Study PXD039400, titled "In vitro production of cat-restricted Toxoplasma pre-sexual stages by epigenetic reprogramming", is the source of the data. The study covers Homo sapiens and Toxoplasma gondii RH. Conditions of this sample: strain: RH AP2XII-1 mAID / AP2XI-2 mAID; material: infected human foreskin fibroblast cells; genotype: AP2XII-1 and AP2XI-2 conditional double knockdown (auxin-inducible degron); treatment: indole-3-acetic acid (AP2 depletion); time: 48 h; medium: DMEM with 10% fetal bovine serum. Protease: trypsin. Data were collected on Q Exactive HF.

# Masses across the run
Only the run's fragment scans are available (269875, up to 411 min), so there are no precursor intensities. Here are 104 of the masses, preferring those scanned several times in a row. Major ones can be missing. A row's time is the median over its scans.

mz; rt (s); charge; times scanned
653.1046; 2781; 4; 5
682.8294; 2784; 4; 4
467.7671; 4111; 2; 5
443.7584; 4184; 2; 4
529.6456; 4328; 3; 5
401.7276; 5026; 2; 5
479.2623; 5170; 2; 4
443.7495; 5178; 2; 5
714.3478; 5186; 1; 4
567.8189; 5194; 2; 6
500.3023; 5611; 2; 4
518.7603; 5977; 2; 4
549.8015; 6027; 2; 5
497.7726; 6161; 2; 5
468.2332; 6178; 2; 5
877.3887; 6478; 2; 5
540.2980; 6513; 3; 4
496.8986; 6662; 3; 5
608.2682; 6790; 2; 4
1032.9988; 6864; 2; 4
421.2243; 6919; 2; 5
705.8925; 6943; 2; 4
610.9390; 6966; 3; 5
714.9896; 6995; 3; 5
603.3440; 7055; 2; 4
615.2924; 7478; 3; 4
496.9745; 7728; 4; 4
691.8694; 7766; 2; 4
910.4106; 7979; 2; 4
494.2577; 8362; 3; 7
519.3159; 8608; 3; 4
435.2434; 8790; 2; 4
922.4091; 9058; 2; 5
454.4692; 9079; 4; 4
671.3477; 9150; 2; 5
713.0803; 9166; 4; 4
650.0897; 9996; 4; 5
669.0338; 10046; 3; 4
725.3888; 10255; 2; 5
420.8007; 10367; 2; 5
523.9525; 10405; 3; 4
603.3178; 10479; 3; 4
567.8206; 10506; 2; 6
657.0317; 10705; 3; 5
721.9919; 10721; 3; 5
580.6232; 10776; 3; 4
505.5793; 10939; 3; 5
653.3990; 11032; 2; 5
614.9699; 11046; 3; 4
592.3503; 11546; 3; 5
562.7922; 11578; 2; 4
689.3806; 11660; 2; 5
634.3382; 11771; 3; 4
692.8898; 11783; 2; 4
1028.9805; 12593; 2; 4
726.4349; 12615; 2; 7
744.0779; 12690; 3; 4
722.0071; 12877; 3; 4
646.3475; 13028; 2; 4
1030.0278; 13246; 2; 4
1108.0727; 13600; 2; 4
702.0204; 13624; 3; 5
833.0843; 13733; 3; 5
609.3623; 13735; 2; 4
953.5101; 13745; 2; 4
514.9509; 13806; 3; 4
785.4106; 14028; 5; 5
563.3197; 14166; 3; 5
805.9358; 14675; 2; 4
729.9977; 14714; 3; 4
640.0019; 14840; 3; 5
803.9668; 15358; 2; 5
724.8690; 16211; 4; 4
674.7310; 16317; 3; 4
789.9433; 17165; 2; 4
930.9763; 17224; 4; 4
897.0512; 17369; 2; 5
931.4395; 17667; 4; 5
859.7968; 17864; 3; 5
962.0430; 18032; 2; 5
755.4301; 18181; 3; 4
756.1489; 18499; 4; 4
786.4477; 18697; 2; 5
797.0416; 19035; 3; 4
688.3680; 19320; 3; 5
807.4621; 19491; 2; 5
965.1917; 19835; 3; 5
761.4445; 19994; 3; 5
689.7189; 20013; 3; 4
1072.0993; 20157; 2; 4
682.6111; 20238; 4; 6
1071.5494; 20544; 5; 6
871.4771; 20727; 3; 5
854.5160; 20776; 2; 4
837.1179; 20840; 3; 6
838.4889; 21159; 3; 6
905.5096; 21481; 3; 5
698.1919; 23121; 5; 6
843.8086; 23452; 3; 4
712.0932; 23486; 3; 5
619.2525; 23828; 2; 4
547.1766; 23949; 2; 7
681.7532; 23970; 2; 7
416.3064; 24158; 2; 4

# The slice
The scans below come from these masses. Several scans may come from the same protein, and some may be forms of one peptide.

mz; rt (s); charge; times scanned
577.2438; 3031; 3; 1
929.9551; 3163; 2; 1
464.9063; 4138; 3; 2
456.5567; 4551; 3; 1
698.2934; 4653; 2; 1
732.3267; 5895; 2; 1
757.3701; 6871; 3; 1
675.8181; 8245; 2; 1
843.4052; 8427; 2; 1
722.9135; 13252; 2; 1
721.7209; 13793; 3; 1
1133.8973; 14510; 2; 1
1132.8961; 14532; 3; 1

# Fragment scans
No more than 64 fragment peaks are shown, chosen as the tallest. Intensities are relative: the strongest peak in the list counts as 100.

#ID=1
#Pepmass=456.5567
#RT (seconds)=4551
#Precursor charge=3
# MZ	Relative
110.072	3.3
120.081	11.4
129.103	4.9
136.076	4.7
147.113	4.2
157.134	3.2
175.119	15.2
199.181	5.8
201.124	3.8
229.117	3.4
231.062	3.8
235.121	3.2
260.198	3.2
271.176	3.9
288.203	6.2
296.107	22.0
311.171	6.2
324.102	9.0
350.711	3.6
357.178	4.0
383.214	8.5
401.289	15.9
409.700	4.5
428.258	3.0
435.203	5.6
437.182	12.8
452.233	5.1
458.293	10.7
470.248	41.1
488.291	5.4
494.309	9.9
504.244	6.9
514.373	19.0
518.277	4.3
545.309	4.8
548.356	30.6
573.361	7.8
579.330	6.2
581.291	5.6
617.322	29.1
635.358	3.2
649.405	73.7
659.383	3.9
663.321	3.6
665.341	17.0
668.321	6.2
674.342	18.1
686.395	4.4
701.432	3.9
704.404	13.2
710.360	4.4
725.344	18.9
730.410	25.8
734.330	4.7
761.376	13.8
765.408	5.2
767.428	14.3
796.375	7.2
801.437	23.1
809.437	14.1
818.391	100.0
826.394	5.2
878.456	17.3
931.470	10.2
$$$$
Potential peptides:
  C[Carbamidomethyl]YLIGSGFSAHR, 0.99
Protein: Micronemal protein 4 (MIC4, Q9XZH7, Toxoplasma gondii)
Peak assignments:
mz,ion
110.072,H immonium
120.081,F immonium
136.076,Y immonium
175.119,y1
296.107,a2
324.102,b2
383.214,y3
409.700,y8++
437.182,b3
452.233,y4-H2O
470.248,y4
617.322,y5
674.342,y6
761.376,y7
818.391,y8
931.470,y9
Apparently also in the isolation window: TC[Carbamidomethyl]TFILR, charge 2, m/z 455.75; its peaks: y2 288.203, y3 401.289, y4 548.356, y5 649.405, y6 809.437

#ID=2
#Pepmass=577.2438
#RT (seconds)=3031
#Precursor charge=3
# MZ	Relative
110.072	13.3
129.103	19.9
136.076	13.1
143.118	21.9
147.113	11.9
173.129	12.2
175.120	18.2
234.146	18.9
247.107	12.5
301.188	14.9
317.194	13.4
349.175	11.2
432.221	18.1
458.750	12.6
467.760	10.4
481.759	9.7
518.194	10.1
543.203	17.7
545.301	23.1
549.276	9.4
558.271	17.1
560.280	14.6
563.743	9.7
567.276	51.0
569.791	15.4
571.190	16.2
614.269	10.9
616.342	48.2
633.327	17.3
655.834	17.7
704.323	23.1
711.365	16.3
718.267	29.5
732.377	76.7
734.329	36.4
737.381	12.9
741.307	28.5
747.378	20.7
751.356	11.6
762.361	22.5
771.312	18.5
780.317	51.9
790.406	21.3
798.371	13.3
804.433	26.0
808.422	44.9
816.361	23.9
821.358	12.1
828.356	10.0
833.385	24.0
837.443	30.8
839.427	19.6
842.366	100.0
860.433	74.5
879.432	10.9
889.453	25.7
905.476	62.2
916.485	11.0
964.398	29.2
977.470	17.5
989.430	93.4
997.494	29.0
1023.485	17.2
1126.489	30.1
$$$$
Potential peptides:
  AVDGC[Carbamidomethyl]THFTYNDDSK, 0.99
Protein: Micronemal protein 4 (MIC4, Q9XZH7, Toxoplasma gondii)
Peak assignments:
mz,ion
110.072,H immonium
129.103,y1-H2O
136.076,Y immonium
143.118,a2
147.113,y1
234.146,y2
349.175,y3
563.743,y9++
614.269,y10++
741.307,b7
771.312,y13-H2O++
780.317,y13++
842.366,y7
989.430,b9
1126.489,y9

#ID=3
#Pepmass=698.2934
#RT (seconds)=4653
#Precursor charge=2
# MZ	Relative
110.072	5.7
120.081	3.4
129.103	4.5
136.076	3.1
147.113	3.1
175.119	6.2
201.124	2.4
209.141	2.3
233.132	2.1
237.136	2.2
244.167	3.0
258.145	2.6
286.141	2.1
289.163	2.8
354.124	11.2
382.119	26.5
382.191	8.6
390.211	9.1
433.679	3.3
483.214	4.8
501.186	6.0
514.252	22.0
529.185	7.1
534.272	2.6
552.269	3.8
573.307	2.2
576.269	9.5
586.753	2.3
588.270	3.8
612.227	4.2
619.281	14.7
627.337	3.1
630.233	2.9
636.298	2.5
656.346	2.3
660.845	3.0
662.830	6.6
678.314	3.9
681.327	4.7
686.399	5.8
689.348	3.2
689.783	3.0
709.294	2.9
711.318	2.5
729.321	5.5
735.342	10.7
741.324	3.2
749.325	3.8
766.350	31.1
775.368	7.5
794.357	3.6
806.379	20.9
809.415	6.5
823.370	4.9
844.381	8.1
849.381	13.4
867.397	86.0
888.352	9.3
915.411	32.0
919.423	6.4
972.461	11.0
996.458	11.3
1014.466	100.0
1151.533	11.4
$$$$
Potential peptides:
  C[Pyro-carbamidomethyl]THFTFNDNTR, 0.75
  anything else, 0.25
Protein: Micronemal protein 4 (MIC4, Q9XZH7, Toxoplasma gondii), if the peptide is right
Peak assignments:
mz,ion
110.072,H immonium
120.081,F immonium
175.119,y1
354.124,a3
382.119,b3
390.211,y3
529.185,b4
576.269,y9++
612.227,b5-H2O
619.281,y5
630.233,b5
689.783,parent-NH3++
749.325,y6-NH3
766.350,y6
849.381,y7-H2O
867.397,y7
996.458,y8-H2O
1014.466,y8
1151.533,y9

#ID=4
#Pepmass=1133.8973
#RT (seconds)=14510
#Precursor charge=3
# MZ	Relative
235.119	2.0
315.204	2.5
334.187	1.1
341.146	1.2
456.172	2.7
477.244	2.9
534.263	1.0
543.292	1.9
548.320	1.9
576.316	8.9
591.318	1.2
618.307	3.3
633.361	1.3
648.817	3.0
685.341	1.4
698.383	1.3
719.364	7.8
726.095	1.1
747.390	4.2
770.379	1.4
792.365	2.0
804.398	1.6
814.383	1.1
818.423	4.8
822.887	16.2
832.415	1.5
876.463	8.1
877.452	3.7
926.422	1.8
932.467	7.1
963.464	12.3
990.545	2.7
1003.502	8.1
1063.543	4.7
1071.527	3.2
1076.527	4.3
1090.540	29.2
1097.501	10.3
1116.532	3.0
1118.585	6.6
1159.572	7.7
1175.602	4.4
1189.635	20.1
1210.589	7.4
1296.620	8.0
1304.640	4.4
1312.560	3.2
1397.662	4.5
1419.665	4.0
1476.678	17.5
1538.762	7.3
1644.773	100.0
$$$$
Potential peptides:
  LEPHVPGFLQGFTDITPAGDDVSANVTSSEPAK selected as M+3, 0.99
Protein: Micronemal protein 4 (MIC4, Q9XZH7, Toxoplasma gondii)
Peak assignments:
mz,ion
235.119,int. PH
315.204,y3
334.187,int. PHV
341.146,int. PAGD
456.172,int. PAGDD
477.244,b4
543.292,int. PGFLQ
548.320,a5
576.316,b5
618.307,y6
719.364,y7
814.383,y17-NH3++
818.423,y8
822.887,y17++
877.452,b8
932.467,y9
990.545,b9
1003.502,y10
1090.540,y11
1118.585,b10
1175.602,b11
1304.640,y13
1419.665,y14
1476.678,y15
1538.762,b14
1644.773,y17

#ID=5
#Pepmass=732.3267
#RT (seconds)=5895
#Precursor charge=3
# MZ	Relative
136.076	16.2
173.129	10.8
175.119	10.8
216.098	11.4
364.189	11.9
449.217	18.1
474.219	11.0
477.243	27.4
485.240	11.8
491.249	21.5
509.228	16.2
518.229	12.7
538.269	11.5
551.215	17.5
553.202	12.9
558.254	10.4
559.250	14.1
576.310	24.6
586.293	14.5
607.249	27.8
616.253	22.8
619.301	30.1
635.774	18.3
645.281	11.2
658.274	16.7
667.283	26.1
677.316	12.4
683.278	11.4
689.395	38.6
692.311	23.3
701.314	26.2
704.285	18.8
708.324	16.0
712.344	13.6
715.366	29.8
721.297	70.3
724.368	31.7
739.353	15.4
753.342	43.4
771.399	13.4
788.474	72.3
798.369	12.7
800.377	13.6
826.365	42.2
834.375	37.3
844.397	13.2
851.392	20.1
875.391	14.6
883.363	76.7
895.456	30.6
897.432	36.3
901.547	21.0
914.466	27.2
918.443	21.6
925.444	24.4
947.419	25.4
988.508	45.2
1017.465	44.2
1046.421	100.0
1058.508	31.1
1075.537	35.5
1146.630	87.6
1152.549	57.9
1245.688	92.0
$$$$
Potential peptides:
  GNHEDPAINSLYGFQDEC[Carbamidomethyl]K selected as M+1, 0.90
Protein: Serine/threonine-protein phosphatase (BN1205_083810, B9QE64, Toxoplasma gondii)
Peak assignments:
mz,ion
136.076,Y immonium
364.189,int. SLY
509.228,b10-H2O++
518.229,b10++
551.215,y4
553.202,b5
721.297,b7
834.375,b8
883.363,y7
1046.421,y8

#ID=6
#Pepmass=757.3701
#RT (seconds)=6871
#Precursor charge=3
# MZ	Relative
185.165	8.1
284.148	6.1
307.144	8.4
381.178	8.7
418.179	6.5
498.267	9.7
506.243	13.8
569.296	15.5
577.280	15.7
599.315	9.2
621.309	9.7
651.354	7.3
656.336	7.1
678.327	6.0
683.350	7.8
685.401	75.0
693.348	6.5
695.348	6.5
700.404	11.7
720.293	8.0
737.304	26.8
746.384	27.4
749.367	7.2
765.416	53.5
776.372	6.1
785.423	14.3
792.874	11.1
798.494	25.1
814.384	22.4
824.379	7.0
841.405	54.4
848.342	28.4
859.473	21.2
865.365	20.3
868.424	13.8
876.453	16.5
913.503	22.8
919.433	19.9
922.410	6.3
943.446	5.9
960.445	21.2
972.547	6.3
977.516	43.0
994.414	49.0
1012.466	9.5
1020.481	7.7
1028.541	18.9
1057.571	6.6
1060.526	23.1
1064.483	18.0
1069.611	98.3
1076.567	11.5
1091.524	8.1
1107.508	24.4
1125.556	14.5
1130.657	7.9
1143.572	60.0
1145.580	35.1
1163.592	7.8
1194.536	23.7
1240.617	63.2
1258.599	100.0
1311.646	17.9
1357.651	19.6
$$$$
Potential peptides:
  APTIGEPVPDVSLEQC[Carbamidomethyl]AAQC[Carbamidomethyl]K, 0.99
Protein: Micronemal protein 4 (MIC4, Q9XZH7, Toxoplasma gondii)
Peak assignments:
mz,ion
307.144,y2
418.179,y3-NH3
506.243,y4
569.296,b6
577.280,y5
720.293,y6-NH3
737.304,y6
765.416,b8
848.342,y7-NH3
865.365,y7
994.414,y8
1076.567,b11
1091.524,y20-NH3++
1107.508,y9
1145.580,b12-H2O
1163.592,b12
1194.536,y10

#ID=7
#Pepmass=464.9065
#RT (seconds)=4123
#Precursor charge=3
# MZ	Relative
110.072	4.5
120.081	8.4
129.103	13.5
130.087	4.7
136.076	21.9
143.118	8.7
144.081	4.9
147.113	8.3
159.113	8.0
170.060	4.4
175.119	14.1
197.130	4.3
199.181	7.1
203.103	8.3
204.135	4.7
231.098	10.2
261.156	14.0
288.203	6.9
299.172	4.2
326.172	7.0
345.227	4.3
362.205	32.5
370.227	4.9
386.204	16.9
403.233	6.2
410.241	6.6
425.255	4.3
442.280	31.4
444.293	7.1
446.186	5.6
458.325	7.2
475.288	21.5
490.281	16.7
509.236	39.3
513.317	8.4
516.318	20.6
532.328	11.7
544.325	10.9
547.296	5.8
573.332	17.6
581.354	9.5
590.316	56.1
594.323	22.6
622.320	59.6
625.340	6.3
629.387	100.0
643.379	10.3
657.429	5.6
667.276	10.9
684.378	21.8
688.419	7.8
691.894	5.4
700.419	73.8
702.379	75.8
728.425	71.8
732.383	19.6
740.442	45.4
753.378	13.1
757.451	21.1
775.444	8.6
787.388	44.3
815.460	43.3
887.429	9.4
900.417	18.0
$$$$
Potential peptides:
  EGKPDLYDLTGGK, 0.99
Protein: Micronemal protein 4 (MIC4, Q9XZH7, Toxoplasma gondii)
Peak assignments:
mz,ion
129.103,y1-H2O
130.087,y1-NH3
136.076,Y immonium
147.113,y1
204.135,y2
261.156,y3
326.172,int. PDL
362.205,y4
475.288,y5
509.236,b5-H2O
590.316,y6
622.320,b6-H2O
753.378,y7
900.417,b8-H2O

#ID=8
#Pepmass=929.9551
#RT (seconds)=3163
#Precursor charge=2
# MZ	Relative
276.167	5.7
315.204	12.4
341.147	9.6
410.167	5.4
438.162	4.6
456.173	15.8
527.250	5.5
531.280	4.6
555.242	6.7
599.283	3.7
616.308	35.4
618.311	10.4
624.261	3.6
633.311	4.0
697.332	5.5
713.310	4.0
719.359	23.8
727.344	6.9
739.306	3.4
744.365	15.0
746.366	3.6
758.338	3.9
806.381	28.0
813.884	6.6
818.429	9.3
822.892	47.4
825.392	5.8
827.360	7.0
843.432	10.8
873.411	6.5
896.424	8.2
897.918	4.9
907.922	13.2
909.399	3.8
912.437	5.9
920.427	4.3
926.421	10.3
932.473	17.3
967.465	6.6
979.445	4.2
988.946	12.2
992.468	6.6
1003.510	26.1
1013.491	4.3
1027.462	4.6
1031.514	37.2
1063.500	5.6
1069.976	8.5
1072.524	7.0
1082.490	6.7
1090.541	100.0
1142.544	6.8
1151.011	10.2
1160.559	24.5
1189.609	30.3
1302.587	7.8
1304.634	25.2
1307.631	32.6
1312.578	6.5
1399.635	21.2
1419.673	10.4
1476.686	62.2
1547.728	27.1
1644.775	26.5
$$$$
Potential peptides:
  ITPAGDDVSANVTSSEPAK, 0.99
Protein: Micronemal protein 4 (MIC4, Q9XZH7, Toxoplasma gondii)
Peak assignments:
mz,ion
315.204,y3
341.147,int. PAGD
456.173,int. PAGDD
531.280,y5
555.242,int. PAGDDV
618.311,y6
719.359,y7
813.884,y17-H2O++
818.429,y8
822.892,y17++
873.411,y18++
932.473,y9
1003.510,y10
1072.524,y11-H2O
1090.541,y11
1189.609,y12
1304.634,y13
1419.673,y14
1476.686,y15
1547.728,y16
1644.775,y17

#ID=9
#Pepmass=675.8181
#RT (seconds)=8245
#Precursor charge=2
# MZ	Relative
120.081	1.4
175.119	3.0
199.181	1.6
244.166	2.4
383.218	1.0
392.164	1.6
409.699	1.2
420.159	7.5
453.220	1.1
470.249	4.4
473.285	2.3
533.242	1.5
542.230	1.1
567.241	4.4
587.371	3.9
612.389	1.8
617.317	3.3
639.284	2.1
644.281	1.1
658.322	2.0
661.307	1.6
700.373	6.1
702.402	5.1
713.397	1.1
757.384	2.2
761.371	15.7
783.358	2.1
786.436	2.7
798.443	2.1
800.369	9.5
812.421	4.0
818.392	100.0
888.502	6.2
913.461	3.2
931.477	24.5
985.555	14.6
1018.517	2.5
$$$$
Against scan 1, this peptide measures about 17.03 Da lighter. Shared peaks include that scan's y1, y3, y4, y5, y7, y8, y8++ and y9. Moved by the same mass: that scan's b3 to 420.159.
Potential peptides:
  C[Pyro-carbamidomethyl]YLIGSGFSAHR, 0.70
  anything else, 0.30
Protein: Micronemal protein 4 (MIC4, Q9XZH7, Toxoplasma gondii), if the peptide is right
Peak assignments:
mz,ion
120.081,F immonium
175.119,y1
383.218,y3
392.164,a3
409.699,y8++
420.159,b3
453.220,y4-NH3
470.249,y4
533.242,b4
617.317,y5
761.371,y7
818.392,y8
913.461,y9-H2O
931.477,y9

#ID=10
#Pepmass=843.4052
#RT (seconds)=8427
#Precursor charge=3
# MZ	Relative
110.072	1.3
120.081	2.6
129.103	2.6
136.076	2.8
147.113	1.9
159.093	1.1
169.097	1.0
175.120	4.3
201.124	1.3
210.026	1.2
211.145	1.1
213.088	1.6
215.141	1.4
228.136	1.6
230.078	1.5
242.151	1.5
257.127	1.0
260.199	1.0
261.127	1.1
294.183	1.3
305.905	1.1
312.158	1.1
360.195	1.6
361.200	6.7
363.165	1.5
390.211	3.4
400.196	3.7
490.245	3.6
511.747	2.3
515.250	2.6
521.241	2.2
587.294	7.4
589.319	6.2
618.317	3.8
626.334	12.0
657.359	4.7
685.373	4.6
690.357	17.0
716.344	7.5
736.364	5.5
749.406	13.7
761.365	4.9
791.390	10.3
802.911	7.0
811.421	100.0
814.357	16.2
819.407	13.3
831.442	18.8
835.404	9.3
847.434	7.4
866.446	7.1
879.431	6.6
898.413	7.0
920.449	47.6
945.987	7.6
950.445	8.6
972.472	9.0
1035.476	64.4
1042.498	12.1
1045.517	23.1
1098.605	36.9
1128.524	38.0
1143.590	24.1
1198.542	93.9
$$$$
Potential peptides:
  TDNDSTKPLSTAVYDTETVEWR, 0.90
Protein: Serine/threonine-protein phosphatase (BN1205_083810, B9QE64, Toxoplasma gondii)
Peak assignments:
mz,ion
136.076,Y immonium
159.093,W immonium
175.120,y1
361.200,y2
490.245,y3
521.241,b10-H2O++
589.319,y4
690.357,y5
819.407,y6
835.404,y14++
920.449,y7
972.472,b9
1035.476,y8
1198.542,y9

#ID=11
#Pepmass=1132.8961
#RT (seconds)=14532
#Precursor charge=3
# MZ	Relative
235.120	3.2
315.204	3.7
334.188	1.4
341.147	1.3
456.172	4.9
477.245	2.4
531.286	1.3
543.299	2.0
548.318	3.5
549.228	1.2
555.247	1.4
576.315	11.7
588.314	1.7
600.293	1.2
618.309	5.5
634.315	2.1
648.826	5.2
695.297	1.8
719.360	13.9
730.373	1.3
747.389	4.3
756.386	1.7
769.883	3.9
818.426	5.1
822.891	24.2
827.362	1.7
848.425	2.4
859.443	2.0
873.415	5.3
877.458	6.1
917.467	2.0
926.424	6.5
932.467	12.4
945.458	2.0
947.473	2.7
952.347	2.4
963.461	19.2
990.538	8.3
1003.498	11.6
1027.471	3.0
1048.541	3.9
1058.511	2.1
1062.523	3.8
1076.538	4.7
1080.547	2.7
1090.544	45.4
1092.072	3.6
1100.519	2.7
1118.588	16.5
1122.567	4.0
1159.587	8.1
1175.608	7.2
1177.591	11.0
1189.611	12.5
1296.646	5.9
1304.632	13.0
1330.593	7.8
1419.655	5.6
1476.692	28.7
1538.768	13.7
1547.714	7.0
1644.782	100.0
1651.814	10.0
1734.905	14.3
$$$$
Compared with scan 8, this peptide measures about 1537.77 Da heavier. The peaks in common include scan 8's y12, y13, y14, y15, y16, y17, y17++ and y18++.
Potential peptides:
  LEPHVPGFLQGFTDITPAGDDVSANVTSSEPAK, 0.99
Protein: Micronemal protein 4 (MIC4, Q9XZH7, Toxoplasma gondii)
Peak assignments:
mz,ion
235.120,int. PH
315.204,y3
334.188,int. PHV
341.147,int. PAGD
456.172,int. PAGDD
477.245,b4
531.286,y5
548.318,a5
576.315,b5
588.314,b11++
600.293,y6-H2O
618.309,y6
719.360,y7
769.883,b14++
818.426,y8
822.891,y17++
859.443,b8-H2O
873.415,y18++
877.458,b8
932.467,y9
990.538,b9
1003.498,y10
1090.544,y11
1118.588,b10
1175.608,b11
1189.611,y12
1304.632,y13
1419.655,y14
1476.692,y15
1538.768,b14
1547.714,y16
1644.782,y17
1734.905,b16-H2O

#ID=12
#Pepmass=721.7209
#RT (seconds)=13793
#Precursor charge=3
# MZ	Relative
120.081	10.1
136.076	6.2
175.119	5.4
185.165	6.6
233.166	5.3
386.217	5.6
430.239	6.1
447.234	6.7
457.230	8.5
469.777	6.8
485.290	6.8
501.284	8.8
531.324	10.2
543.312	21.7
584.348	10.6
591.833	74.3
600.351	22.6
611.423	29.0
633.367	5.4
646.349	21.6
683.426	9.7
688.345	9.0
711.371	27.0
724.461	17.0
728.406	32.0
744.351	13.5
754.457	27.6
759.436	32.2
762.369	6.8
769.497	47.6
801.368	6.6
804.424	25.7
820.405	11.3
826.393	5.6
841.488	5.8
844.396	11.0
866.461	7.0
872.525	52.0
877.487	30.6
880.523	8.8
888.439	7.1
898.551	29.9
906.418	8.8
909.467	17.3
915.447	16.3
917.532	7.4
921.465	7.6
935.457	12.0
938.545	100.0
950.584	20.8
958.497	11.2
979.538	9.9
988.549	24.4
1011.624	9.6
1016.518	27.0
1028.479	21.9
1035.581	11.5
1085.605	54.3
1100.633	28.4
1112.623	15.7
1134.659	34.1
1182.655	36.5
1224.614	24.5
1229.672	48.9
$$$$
Potential peptides:
  KDPELQWMPVPLQGITPGR selected as M+1, 0.99
Protein: Serine/threonine-protein phosphatase (BN1205_083810, B9QE64, Toxoplasma gondii)
Peak assignments:
mz,ion
175.119,y1
430.239,y4
469.777,y9++
600.351,y6
633.367,y12++
711.371,b6
728.406,y7
841.488,y8
938.545,y9
1028.479,b8
1134.659,y11
1224.614,b10

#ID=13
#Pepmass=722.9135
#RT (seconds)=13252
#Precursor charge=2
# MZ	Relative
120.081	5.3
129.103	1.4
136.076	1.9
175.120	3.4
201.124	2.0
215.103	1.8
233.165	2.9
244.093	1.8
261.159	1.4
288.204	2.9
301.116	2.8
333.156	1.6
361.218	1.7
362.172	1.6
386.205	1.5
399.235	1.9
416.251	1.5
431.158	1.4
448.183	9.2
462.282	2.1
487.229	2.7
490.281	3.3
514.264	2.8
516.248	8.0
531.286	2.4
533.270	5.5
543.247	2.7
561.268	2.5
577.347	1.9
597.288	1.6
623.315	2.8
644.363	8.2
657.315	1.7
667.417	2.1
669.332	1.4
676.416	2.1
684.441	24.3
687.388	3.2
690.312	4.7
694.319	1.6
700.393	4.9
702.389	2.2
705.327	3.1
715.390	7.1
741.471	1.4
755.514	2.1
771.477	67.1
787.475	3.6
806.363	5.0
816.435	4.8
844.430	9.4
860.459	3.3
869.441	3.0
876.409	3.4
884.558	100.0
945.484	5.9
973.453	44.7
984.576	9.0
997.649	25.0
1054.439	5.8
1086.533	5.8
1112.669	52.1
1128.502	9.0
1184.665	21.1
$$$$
Potential peptides:
  FLAENDLQLIIR, 0.90
Protein: Serine/threonine-protein phosphatase (BN1205_083810, B9QE64, Toxoplasma gondii)
Peak assignments:
mz,ion
120.081,F immonium
175.120,y1
233.165,a2
261.159,b2
288.204,y2
690.312,b6
755.514,y6
984.576,y8
1184.665,y10

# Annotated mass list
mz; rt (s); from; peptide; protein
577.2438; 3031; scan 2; AVDGC[Carbamidomethyl]THFTYNDDSK; MIC4
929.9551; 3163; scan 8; ITPAGDDVSANVTSSEPAK; MIC4
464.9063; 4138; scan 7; EGKPDLYDLTGGK; MIC4
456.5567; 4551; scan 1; C[Carbamidomethyl]YLIGSGFSAHR; MIC4
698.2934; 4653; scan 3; C[Pyro-carbamidomethyl]THFTFNDNTR (uncertain); MIC4, if the peptide is right
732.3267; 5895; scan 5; GNHEDPAINSLYGFQDEC[Carbamidomethyl]K selected as M+1; Serine/threonine-protein phosphatase (B9QE64)
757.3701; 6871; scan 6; APTIGEPVPDVSLEQC[Carbamidomethyl]AAQC[Carbamidomethyl]K; MIC4
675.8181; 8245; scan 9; C[Pyro-carbamidomethyl]YLIGSGFSAHR (uncertain); MIC4, if the peptide is right
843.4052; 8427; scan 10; TDNDSTKPLSTAVYDTETVEWR; Serine/threonine-protein phosphatase (B9QE64)
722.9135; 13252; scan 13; FLAENDLQLIIR; Serine/threonine-protein phosphatase (B9QE64)
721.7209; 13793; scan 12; KDPELQWMPVPLQGITPGR selected as M+1; Serine/threonine-protein phosphatase (B9QE64)
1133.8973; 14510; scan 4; LEPHVPGFLQGFTDITPAGDDVSANVTSSEPAK selected as M+3; MIC4
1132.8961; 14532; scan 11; LEPHVPGFLQGFTDITPAGDDVSANVTSSEPAK; MIC4

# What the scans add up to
- Scans 1, 2, 4, 6, 7, 8 and 11: 6 peptides of Micronemal protein 4 (MIC4, Q9XZH7, Toxoplasma gondii). These scans cover residues 31-63, 78-113, 119-131 and 539-550 of its 580 residues. Scans 3 and 9 may belong here too.
- Scans 5, 10, 12 and 13: 4 peptides of Serine/threonine-protein phosphatase (BN1205_083810, B9QE64, Toxoplasma gondii). These scans cover residues 142-160, 294-315, 701-719 and 833-844 of its 934 residues.